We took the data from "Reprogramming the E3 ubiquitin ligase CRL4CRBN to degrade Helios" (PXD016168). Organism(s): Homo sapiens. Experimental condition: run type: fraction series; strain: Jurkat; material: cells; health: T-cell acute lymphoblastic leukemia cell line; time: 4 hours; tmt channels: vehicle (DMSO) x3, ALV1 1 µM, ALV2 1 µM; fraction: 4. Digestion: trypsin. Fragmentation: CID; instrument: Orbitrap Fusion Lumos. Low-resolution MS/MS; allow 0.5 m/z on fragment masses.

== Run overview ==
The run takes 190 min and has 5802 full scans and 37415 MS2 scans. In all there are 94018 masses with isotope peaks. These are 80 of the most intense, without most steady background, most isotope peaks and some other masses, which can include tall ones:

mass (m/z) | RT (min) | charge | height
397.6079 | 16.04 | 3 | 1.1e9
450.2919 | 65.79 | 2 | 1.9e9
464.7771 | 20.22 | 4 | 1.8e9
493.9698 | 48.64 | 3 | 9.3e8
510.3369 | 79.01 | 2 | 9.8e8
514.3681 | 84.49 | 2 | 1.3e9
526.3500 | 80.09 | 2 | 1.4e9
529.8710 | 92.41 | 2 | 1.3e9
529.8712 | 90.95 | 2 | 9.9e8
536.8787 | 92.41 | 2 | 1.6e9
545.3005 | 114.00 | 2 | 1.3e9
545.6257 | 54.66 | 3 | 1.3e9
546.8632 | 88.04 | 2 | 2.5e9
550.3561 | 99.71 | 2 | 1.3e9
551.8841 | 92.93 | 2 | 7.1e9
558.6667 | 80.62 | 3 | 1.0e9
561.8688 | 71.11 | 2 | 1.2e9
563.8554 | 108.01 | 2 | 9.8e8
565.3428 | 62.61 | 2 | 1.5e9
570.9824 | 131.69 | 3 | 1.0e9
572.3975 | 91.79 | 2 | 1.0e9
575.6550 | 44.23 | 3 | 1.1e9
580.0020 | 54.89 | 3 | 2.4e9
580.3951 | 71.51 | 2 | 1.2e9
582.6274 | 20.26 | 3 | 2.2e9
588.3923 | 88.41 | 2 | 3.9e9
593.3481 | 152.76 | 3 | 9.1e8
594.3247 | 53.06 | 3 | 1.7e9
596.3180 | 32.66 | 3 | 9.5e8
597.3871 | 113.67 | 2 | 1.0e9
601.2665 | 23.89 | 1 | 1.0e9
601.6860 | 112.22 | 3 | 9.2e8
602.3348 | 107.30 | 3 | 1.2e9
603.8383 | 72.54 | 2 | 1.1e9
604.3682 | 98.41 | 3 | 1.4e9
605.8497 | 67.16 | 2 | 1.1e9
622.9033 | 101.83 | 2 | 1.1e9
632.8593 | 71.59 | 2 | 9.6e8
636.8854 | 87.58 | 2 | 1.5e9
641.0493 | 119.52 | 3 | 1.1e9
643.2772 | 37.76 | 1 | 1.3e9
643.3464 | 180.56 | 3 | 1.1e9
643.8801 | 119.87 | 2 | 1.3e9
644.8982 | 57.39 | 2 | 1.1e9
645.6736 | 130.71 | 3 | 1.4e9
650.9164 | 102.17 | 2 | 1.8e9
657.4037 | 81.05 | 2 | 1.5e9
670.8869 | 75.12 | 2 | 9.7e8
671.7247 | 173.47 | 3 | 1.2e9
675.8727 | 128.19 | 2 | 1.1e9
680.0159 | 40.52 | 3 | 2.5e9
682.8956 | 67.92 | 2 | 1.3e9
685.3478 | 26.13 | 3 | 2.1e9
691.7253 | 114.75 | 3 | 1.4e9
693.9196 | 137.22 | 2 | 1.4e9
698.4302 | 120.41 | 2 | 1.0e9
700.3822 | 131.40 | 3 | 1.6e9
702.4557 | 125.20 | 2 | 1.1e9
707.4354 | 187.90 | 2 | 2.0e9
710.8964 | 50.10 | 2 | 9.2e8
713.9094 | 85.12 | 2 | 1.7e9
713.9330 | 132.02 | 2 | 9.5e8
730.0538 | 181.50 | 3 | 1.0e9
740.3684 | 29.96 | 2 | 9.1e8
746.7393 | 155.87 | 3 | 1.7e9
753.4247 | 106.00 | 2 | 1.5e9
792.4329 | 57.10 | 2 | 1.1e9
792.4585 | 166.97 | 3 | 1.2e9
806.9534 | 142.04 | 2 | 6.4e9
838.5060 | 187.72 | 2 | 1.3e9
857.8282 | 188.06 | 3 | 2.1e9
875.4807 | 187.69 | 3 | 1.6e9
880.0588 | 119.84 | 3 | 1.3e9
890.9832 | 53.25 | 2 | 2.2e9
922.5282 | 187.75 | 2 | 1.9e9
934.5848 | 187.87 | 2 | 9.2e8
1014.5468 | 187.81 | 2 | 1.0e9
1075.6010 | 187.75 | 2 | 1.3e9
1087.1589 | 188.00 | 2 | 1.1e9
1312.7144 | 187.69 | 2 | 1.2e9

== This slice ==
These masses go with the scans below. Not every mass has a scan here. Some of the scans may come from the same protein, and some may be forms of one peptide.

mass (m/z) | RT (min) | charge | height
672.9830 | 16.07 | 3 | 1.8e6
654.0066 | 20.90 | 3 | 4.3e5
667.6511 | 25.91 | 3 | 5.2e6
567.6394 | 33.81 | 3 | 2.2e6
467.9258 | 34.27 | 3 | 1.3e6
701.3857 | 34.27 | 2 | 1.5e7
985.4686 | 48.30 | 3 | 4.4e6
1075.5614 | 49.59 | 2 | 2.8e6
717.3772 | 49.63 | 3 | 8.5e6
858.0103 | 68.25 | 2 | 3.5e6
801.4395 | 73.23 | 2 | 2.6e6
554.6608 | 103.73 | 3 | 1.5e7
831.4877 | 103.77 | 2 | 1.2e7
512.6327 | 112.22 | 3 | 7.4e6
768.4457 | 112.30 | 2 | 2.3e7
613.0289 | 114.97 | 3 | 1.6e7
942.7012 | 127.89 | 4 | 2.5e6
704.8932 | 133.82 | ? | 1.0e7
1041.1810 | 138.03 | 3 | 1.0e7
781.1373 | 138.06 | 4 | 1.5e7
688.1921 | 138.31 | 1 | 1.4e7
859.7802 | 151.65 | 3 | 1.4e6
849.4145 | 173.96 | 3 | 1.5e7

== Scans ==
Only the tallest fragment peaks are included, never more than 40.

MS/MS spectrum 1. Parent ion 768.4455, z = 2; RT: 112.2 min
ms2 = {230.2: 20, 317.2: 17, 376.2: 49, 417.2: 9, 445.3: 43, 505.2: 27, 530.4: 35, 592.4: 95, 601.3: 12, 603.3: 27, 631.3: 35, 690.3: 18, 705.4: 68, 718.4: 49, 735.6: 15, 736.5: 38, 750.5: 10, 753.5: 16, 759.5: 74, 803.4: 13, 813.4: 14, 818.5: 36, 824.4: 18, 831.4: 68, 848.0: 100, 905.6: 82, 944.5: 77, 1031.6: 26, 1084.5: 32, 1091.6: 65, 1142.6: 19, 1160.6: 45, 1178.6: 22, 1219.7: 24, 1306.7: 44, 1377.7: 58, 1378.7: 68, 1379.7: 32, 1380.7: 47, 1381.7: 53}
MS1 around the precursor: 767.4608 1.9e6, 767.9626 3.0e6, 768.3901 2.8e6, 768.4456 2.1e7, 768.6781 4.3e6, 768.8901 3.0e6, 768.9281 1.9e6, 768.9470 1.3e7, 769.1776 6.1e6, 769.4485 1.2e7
Matches:
1. (tmt)-SQWSLLSEK(tmt): 99%
Assigned peaks:
y3	592.4
y6	905.6
b6	944.5
precursor-H2O++	759.5
y4	705.4
b5	831.4
y7	1091.6
y1	376.2
b4	718.4
b8	1160.6
b2	445.3
y5	818.5
b3	631.3
a3	603.3
y2	505.2
b7	1031.6
y8	1219.7
b8-H2O	1142.6
a4	690.3
b1	317.2
b5-H2O	813.4
a5	803.4
y8-H2O++	601.3
a2	417.2

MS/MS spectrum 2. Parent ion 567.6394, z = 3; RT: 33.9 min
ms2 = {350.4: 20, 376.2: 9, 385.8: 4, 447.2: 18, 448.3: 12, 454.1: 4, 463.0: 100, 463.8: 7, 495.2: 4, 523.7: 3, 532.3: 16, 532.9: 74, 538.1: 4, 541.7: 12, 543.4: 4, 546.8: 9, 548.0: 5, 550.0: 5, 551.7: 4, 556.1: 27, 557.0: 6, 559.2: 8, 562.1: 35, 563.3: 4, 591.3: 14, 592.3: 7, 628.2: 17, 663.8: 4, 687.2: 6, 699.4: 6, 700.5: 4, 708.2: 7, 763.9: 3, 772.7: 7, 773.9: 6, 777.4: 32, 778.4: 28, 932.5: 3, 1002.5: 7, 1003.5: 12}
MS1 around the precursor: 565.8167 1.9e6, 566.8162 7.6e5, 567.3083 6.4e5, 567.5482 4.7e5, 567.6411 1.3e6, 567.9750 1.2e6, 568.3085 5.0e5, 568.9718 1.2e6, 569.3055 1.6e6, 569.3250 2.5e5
Matches:
1. (tmt)-VFN(deam)GEPGAHDAK(tmt): 98%
Assigned peaks:
y7++	463.0
b5	777.4
y9++	556.1
y4++	350.4
y2	447.2
b10++	628.2
b3	591.3
y1	376.2
y9-H2O++	546.8
b8	1002.5
y4	699.4
y5++	385.8

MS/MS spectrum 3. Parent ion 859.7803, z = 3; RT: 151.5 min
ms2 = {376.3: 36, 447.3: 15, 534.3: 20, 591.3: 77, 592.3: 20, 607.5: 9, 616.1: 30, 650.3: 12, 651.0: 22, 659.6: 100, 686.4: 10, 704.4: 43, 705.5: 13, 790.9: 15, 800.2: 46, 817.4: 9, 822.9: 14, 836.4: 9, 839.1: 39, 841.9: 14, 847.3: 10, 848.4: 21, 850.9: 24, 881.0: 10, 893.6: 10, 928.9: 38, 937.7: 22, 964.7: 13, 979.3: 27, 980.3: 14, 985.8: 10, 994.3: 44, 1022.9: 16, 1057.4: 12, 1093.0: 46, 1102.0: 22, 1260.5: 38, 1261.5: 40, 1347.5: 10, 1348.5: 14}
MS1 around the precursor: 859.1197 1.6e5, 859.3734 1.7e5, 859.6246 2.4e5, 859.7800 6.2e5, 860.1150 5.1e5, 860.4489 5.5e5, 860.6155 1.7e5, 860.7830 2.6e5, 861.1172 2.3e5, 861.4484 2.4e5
Matches:
1. DYEIESQNPLASPTNTLLGSAK(tmt): 90%
Assigned peaks:
y11++	659.6
y4	591.3
y14++	800.2
b18++	994.3
y5	704.4
b11	1260.5
y1	376.3
y10++	616.1
b8	979.3
b21++	1102.0
b17++	937.7
y3	534.3
y4 M+1	592.3
b19++	1022.9
y14-H2O++	790.9
y2	447.3
b8 M+1	980.3
y5 M+1	705.5
y17++	964.7
b20-H2O++ or b20-NH3++	1057.4
b5	650.3
b16++	881.0
b7-H2O	847.3
b12	1347.5
y6	817.4

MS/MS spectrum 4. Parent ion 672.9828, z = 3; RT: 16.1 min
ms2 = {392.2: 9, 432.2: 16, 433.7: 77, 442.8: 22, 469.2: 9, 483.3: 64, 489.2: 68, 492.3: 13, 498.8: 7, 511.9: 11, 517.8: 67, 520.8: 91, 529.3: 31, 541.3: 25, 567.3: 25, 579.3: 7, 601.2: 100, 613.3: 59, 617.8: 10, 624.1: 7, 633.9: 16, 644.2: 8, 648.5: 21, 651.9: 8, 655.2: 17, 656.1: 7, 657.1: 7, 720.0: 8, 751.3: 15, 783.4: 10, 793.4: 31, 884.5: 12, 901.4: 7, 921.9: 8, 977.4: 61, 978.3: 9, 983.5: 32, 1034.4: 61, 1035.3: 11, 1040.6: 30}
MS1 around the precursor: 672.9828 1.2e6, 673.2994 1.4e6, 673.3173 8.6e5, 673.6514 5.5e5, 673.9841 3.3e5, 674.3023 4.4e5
Matches:
1. (tmt)-HSTEVTVGPEGDM(ox)PC(cam)R: 99%
Assigned peaks:
b8++	520.8
y8++	489.2
y9++	517.8
y9	1034.4
y8	977.4
b7	983.5
b13++	793.4
b8	1040.6
y10++	567.3
b6++	442.8
b10++	633.9
y3	432.2
y6	751.3
b7++	492.3
b6	884.5
y9 M+1	1035.3
b8-H2O++	511.9
y11++	617.8
b5	783.4
y8 M+1	978.3
b5++	392.2
b15++	921.9
b12++	720.0
y4	579.3

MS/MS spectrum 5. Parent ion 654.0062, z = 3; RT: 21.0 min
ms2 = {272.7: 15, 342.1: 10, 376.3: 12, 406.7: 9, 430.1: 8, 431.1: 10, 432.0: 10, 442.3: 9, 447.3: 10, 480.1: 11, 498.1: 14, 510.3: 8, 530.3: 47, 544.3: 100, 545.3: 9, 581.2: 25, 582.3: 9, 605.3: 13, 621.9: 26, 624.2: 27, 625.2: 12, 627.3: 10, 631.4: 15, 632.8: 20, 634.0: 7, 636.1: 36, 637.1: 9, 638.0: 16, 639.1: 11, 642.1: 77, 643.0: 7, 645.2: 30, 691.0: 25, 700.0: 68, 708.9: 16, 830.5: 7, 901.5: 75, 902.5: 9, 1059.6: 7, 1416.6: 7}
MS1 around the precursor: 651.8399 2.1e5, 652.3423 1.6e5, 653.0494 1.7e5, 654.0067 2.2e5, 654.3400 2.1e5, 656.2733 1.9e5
Matches:
1. (tmt)-VNN(deam)GNTAPEDSSPAK(tmt): 60%
2. (tmt)-VNNGN(deam)TAPEDSSPAK(tmt): 15%
3. (tmt)-VN(deam)NGNTAPEDSSPAK(tmt): 10%
Positional isomers that this scan does not fully resolve.
Assigned peaks (first sequence):
y3	544.3
b7	901.5
b12-H2O++	700.0
y8++ or a3	530.3
b10++	621.9
b12++	708.9
y4	631.4
y3++	272.7
y1	376.3
y2	447.3
b7-H2O++	442.3
b7 M+1	902.5
y3 M+1	545.3
y2-NH3	430.1
b12	1416.6
b6	830.5
y8	1059.6

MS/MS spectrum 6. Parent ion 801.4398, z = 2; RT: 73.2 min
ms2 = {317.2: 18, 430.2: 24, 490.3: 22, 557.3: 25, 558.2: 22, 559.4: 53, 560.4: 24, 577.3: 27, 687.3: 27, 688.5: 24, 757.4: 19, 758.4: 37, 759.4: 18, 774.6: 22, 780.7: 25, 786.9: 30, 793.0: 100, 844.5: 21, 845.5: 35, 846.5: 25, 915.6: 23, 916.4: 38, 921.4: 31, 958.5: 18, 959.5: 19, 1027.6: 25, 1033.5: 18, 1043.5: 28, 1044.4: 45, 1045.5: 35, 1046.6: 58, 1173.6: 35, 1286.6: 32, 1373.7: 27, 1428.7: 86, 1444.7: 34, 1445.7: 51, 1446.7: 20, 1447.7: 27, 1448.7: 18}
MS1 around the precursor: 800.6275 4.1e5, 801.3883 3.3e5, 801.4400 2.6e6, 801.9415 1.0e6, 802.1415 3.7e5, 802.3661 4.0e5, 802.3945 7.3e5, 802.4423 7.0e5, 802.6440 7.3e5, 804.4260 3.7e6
Matches:
1. (tmt)-SLEQASLSPLGDR: 99%
Assigned peaks:
b3	559.4
b5	758.4
b6	845.5
y10	1043.5
b4	687.3
y5	557.3
b8-H2O	1027.6
b3 M+1	560.4
b2	430.2
y9	915.6
y8	844.5
y7	757.4
b1	317.2
b7	958.5
b5 M+1	759.4

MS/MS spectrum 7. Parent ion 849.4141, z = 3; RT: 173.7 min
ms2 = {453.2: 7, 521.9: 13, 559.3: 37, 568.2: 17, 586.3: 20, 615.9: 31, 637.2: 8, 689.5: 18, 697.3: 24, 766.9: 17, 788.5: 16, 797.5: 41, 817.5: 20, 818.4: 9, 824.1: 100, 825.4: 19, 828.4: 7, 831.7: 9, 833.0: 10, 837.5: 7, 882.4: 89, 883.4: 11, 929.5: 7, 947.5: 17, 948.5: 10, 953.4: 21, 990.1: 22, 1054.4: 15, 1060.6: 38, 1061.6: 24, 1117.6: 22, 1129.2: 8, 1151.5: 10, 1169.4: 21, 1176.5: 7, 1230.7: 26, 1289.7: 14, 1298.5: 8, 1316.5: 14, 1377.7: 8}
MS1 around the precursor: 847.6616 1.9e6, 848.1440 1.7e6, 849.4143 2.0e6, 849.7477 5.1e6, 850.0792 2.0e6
Matches:
1. (tmt)-IGGEPYTLGLFDTAGQEDYDR: 99%
Assigned peaks:
b14-H2O++	824.1
y7	882.4
b13++	797.5
b8	1060.6
b9++	559.3
b10++	615.9
b10	1230.7
y5	697.3
b8 M+1	1061.6
b9	1117.6
b17++	990.1
y10	1169.4
y8	953.4
b4	586.3
y6	825.4
b11++	689.5
b7	947.5
y4	568.2
b13-H2O++	788.5
y9	1054.4
y11	1316.5
y7 M+1	883.4
b14++	833.0
b7 M+1	948.5
y10-H2O	1151.5
b11	1377.7
b19++	1129.2
y11-H2O	1298.5
y3	453.2
b7-H2O	929.5
b6-H2O	828.4

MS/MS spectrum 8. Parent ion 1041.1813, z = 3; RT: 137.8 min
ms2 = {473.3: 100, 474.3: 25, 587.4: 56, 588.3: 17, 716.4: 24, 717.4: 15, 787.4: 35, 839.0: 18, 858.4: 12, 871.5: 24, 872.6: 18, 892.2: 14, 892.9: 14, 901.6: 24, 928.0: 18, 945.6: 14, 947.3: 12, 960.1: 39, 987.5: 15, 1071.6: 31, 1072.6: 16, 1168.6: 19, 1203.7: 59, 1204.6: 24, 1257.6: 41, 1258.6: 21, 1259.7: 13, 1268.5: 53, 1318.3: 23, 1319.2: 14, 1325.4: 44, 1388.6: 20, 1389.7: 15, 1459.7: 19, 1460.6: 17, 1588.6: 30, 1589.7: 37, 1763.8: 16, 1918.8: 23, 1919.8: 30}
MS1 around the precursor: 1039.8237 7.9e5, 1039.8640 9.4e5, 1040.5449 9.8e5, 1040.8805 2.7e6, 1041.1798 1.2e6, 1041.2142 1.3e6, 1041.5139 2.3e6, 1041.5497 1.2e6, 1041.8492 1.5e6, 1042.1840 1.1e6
Matches:
1. (tmt)-EAGIAAESLGEMAESSGVSEEAAENPK(tmt): 99%
Assigned peaks:
y2	473.3
b23++ or y9	1203.7
y3	587.4
b24++	1268.5
b25++	1325.4
b11	1257.6
b18++	960.1
y5	787.4
b9	1071.6
b14	1588.6
b18 M+1	1919.8
y2 M+1	474.3
b17-H2O++	901.6
b7	871.5
y4	716.4
b18	1918.8
y24++	1318.3
b11 M+1	1258.6
b12	1388.6
b13	1459.7
b13 M+1	1460.6
y3 M+1	588.3
b9 M+1	1072.6
y7	987.5
b12 M+1	1389.7
y6	858.4

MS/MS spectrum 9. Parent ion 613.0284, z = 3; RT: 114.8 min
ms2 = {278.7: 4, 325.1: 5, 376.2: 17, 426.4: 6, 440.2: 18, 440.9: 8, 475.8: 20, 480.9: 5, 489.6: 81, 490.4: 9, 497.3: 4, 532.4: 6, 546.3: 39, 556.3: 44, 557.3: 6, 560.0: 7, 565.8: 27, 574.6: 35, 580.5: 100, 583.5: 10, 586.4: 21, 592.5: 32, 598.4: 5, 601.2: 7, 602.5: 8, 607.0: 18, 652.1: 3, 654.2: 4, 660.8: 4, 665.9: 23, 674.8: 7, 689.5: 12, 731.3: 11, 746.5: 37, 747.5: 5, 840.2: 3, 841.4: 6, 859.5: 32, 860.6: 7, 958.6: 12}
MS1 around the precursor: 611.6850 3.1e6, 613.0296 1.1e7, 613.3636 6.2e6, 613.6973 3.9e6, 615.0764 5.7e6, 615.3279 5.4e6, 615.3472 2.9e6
Matches:
1. (tmt)-RTS(ph)PQVLGSILK(tmt): 90%
2. (tmt)-RT(ph)SPQVLGSILK(tmt): 10%
Positional isomers that this scan does not fully resolve.
Assigned peaks (first sequence):
precursor-H3PO4+++	580.5
b6++ or y2	489.6
b3-H3PO4	556.3
b7++	546.3
y5	746.5
b8++	574.6
y6	859.5
y9++	592.5
b8-H2O++	565.8
b10-H2O++	665.9
b5++	440.2
precursor-H2O+++	607.0
y1 or b4++	376.2
y4	689.5
y7	958.6
b11++	731.3
y9-H2O++	583.5
y3	602.5
b6-H3PO4++	440.9
y6 M+1	860.6
b10++	674.8
b3-H3PO4 M+1	557.3
b6-H2O++	480.9
y5 M+1	747.5
b7-H3PO4++	497.3
b3-H3PO4++	278.7
b3	654.2

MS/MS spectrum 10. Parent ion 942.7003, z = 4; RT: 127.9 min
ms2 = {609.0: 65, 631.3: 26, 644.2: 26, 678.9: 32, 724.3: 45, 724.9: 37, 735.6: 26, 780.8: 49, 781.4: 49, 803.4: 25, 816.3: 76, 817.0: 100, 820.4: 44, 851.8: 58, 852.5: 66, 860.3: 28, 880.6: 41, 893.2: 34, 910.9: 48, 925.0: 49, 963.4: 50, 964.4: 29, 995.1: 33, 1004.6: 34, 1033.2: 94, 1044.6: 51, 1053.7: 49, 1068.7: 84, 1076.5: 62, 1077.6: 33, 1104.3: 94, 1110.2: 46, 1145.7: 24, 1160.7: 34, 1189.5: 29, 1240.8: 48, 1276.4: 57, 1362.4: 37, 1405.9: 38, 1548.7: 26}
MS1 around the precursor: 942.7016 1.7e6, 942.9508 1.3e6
Matches:
1. (tmt)-C(cam)PVAYHSGDAC(cam)LAAGC(cam)SVIASNSIIC(cam)TAHFTAR with an M+1 precursor: 98%
Assigned peaks:
y19++	1033.2
y21++	1104.3
y20++	1068.7
b9++	609.0
y9	1076.5
y24++	1276.4
b7 or b18-H2O++	1044.6
y8	963.4
b12++	780.8
b18++	1053.7
y23++	1240.8
b19++	1110.2
b11++	724.3
b5	820.4
b15++	880.6
y27++	1405.9
y26++	1362.4
y22++	1160.7
y18++	1004.6
y9 M+1	1077.6
y10 or b21++	1189.5
y8 M+1	964.4
y5	631.3
b10++	644.2
y14	1548.7
y7	803.4
b20++	1145.7

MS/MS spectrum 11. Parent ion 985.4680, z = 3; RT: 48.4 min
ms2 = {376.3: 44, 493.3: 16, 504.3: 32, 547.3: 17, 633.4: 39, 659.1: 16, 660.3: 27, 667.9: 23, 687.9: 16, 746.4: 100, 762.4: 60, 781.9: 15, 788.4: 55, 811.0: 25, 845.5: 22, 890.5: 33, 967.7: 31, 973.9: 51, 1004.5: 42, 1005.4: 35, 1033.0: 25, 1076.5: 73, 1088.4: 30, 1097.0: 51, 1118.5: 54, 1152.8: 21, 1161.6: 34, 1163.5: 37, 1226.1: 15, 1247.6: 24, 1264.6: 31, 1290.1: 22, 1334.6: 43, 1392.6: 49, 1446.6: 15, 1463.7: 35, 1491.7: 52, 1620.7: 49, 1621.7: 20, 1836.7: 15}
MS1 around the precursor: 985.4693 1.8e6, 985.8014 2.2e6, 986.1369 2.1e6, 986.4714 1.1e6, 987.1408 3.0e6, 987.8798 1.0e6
Matches:
1. (tmt)-GMELQGC(cam)ASTQVESENNQEEQK(tmt): 99%
Assigned peaks:
b12++	746.4
b8	1076.5
y4	762.4
b5	788.4
y7	1118.5
b12	1491.7
b18++	1097.0
b13	1620.7
b11	1392.6
y1	376.3
y9	1334.6
y6	1004.5
y3	633.4
b9	1163.5
y10	1463.7
b19++	1161.6
y5	890.5
y2	504.3
b10	1264.6
b18-H2O++ or b18-NH3++	1088.4
b4	660.3
b17++	1033.0
b13++	811.0
y8	1247.6
y9++	667.9
b14-H2O++ or b6	845.5
b21++	1290.1
b19-H2O++	1152.8
b13 M+1	1621.7
b3	547.3
b11-H2O++	687.9
b15	1836.7
y11++	781.9
b20++	1226.1
y10-NH3	1446.6

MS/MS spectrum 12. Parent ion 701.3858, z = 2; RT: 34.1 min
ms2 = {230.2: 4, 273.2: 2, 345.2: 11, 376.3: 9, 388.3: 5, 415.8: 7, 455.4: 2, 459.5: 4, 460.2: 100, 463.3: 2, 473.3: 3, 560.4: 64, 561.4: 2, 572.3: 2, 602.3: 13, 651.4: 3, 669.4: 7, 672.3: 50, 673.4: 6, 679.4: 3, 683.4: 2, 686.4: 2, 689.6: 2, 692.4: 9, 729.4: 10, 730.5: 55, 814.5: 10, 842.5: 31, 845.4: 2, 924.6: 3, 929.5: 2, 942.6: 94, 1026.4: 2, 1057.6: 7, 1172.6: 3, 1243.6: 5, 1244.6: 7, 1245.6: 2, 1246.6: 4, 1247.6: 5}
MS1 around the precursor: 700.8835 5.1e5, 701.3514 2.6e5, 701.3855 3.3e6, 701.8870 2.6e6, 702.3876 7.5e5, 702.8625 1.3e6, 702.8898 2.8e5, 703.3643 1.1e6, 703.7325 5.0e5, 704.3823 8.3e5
Matches:
1. (tmt)-DDPDGIPSK(tmt): 99%
Assigned peaks:
b2	460.2
y7	942.6
y3	560.4
y5	730.5
b4	672.3
b6	842.5
b1	345.2
a6	814.5
b5	729.4
precursor-H2O++	692.4
y1	376.3
y8	1057.6
y7-H2O	924.6
y2	463.3
y3 M+1	561.4
b8	1026.4

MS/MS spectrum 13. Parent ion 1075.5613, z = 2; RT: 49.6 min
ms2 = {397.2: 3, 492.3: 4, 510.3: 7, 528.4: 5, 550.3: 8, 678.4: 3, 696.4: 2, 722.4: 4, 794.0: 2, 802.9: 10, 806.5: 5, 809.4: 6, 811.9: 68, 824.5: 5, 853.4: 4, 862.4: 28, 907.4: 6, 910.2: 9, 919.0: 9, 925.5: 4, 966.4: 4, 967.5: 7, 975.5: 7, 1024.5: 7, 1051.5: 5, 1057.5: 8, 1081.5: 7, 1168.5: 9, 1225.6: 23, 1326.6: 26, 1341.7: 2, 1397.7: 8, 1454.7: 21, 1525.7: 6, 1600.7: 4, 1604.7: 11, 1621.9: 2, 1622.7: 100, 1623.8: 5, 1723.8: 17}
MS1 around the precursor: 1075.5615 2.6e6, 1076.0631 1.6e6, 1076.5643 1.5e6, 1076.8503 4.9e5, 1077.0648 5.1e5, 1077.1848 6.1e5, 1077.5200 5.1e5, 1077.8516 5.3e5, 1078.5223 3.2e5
Matches:
1. VTLLTPAGATGSGGGTSGDSSK(tmt): 99%
Assigned peaks:
y17	1622.7
y17++	811.9
y18++	862.4
y13	1326.6
y12	1225.6
y15	1454.7
y18	1723.8
y17-H2O++	802.9
y11	1168.5
y19-H2O++	910.2
y19++	919.0
y14	1397.7
y3	550.3
y20++	975.5
b5-H2O	510.3
y8	967.5
y9	1024.5
y10	1081.5
y6	809.4
b10-H2O	907.4
y16	1525.7
b5	528.4
b9	824.5
y17 M+1	1623.8
b12-H2O	1051.5
b9-H2O	806.5
b10	925.5
y18-H2O++	853.4
y5	722.4
b19	1600.7
y20-H2O++	966.4
b7-H2O	678.4
b7	696.4
b16	1341.7

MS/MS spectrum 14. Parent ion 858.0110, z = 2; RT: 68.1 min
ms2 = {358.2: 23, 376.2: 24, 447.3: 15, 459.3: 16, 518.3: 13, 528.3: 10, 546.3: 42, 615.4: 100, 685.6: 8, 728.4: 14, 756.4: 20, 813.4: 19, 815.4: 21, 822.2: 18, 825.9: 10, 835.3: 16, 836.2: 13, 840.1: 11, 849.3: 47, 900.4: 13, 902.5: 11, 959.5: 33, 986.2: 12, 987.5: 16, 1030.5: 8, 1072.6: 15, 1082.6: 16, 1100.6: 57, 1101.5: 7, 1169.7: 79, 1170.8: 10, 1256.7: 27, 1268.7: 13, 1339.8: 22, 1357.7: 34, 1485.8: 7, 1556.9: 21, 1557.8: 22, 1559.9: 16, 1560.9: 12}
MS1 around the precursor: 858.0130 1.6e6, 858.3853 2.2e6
Matches:
1. (tmt)-QTSPLGSSLPAAK(tmt): 99%
Assigned peaks:
y4	615.4
y10	1169.7
b9	1100.6
precursor-H2O++	849.3
b3	546.3
y12	1357.7
y8	959.5
y11	1256.7
y1	376.2
b1	358.2
b12 or y12-H2O	1339.8
y6	815.4
b5	756.4
b6	813.4
b8	987.5
b2	459.3
b9-H2O	1082.6
y2	447.3
y9	1072.6
y5	728.4
b7	900.4
b11	1268.7
y3 or a3	518.3
y7	902.5
y10 M+1	1170.8
b3-H2O	528.3
b9 M+1	1101.5

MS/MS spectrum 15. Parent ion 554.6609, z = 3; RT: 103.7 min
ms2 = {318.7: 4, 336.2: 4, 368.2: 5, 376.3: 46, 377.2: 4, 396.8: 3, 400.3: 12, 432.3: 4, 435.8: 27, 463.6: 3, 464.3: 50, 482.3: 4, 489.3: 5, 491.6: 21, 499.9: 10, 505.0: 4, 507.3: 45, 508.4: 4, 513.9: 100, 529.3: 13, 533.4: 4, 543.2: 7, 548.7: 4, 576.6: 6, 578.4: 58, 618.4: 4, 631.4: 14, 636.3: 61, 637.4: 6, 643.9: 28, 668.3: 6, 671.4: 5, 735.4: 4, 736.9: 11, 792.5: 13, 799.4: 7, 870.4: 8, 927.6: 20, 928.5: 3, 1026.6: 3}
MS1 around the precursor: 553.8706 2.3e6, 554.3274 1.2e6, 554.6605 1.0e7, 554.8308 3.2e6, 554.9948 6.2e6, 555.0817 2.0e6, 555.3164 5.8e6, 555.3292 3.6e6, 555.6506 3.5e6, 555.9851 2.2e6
Matches:
1. (tmt)-SILQQAGVEMK(tmt): 99%
Assigned peaks:
b8++	513.9
y3	636.3
b9++	578.4
b7++	464.3
y1	376.3
y2	507.3
b10++	643.9
b6++	435.8
b7	927.6
y5	792.5
b5++	400.3
b6	870.4
b5	799.4
y3 M+1	637.4
b4	671.4
y2-H2O	489.3
y4++	368.2
y2 M+1	508.4
y3-H2O	618.4
y6++	432.3
y1 M+1	377.2
y3++	318.7
y4	735.4
y5++	396.8
b8	1026.6
b7 M+1	928.5

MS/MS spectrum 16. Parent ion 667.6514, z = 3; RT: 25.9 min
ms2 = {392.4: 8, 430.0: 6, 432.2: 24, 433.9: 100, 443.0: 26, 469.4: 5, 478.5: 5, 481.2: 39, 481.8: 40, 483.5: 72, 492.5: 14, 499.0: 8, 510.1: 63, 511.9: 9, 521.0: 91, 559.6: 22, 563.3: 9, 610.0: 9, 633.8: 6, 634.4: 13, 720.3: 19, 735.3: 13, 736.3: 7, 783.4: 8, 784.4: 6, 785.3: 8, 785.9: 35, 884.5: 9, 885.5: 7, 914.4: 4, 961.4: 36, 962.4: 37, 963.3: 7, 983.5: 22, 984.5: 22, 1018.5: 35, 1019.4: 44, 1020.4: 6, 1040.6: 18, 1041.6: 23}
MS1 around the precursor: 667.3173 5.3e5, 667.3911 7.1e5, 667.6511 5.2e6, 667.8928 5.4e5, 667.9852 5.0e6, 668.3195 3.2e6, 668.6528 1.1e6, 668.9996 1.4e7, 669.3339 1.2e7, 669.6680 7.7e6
Against scan 4, this peptide measures about 15.99 Da lighter. Shared peaks include that scan's b6++, b7, b7++, b8, b8++, b10++, b12++ and y3. Moved by the same mass, divided by the ion's charge: scan 4's b13++ to 785.3, y4 to 563.3, y6 to 735.3, y8 to 961.4, y8++ to 481.2.
Matches:
1. (tmt)-HSTEVTVGPEGDMPC(cam)R: 90%
Assigned peaks:
b8++	521.0
y9++	510.1
y8++	481.2
y8	961.4
y9	1018.5
b6++	443.0
y3	432.2
b7	983.5
y10++	559.6
b12++	720.3
b8	1040.6
b7++	492.5
y6	735.3
y11++	610.0
b8-H2O++	511.9
b6	884.5
y4	563.3
b5++	392.4
b5	783.4
b13++	785.3
y6 M+1	736.3
b10++	633.8

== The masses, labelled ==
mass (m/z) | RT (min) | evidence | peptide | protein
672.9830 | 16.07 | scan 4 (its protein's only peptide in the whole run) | (tmt)-HSTEVTVGPEGDM(ox)PC(cam)R | PRMT7 (rests on one peptide)
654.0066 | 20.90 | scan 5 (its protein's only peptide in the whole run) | (tmt)-VNN(deam)GNTAPEDSSPAK(tmt) (site uncertain) | PARP2 (rests on one peptide)
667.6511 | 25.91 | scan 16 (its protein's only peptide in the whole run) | (tmt)-HSTEVTVGPEGDMPC(cam)R | PRMT7 (rests on one peptide)
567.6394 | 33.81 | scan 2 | (tmt)-VFN(deam)GEPGAHDAK(tmt) | NSD2
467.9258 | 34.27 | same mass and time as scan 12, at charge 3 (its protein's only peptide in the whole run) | (tmt)-DDPDGIPSK(tmt) | ZMIZ1 (rests on one peptide)
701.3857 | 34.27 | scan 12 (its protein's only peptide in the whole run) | (tmt)-DDPDGIPSK(tmt) | ZMIZ1 (rests on one peptide)
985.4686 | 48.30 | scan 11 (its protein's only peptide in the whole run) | (tmt)-GMELQGC(cam)ASTQVESENNQEEQK(tmt) | CCDC34 (rests on one peptide)
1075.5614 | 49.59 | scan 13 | VTLLTPAGATGSGGGTSGDSSK(tmt) | UPF3B
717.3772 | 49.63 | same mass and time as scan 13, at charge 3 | VTLLTPAGATGSGGGTSGDSSK(tmt) | UPF3B
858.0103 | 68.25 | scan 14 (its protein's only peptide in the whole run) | (tmt)-QTSPLGSSLPAAK(tmt) | TMEM131L (rests on one peptide)
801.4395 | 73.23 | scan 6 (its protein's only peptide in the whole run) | (tmt)-SLEQASLSPLGDR | IPCEF1 (or a close relative) (rests on one peptide)
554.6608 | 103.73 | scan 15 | (tmt)-SILQQAGVEMK(tmt) | PARP9
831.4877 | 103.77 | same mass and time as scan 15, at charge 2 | (tmt)-SILQQAGVEMK(tmt) | PARP9
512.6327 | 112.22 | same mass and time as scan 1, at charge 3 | (tmt)-SQWSLLSEK(tmt) | NSD2
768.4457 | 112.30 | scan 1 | (tmt)-SQWSLLSEK(tmt) | NSD2
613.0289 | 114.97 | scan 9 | (tmt)-RTS(ph)PQVLGSILK(tmt) (site uncertain) | NUFIP2
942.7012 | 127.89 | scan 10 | (tmt)-C(cam)PVAYHSGDAC(cam)LAAGC(cam)SVIASNSIIC(cam)TAHFTAR with an M+1 precursor | NSD2
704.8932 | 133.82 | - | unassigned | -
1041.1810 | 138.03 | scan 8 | (tmt)-EAGIAAESLGEMAESSGVSEEAAENPK(tmt) | NSD2
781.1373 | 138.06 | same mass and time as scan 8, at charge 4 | (tmt)-EAGIAAESLGEMAESSGVSEEAAENPK(tmt) | NSD2
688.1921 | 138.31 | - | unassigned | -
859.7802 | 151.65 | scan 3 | DYEIESQNPLASPTNTLLGSAK(tmt) | NUFIP2
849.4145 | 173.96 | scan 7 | (tmt)-IGGEPYTLGLFDTAGQEDYDR | CDC42

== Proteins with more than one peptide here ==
- Scans 1, 2, 8 and 10: 4 peptides of Histone-lysine N-methyltransferase NSD2 (NSD2, O96028). These scans cover residues 86-97, 362-388, 489-497 and 788-820 of its 1365 residues.
- Scans 3 and 9: 2 peptides of FMR1-interacting protein NUFIP2 (NUFIP2, Q7Z417). These scans cover residues 570-581 and 618-639 of its 695 residues.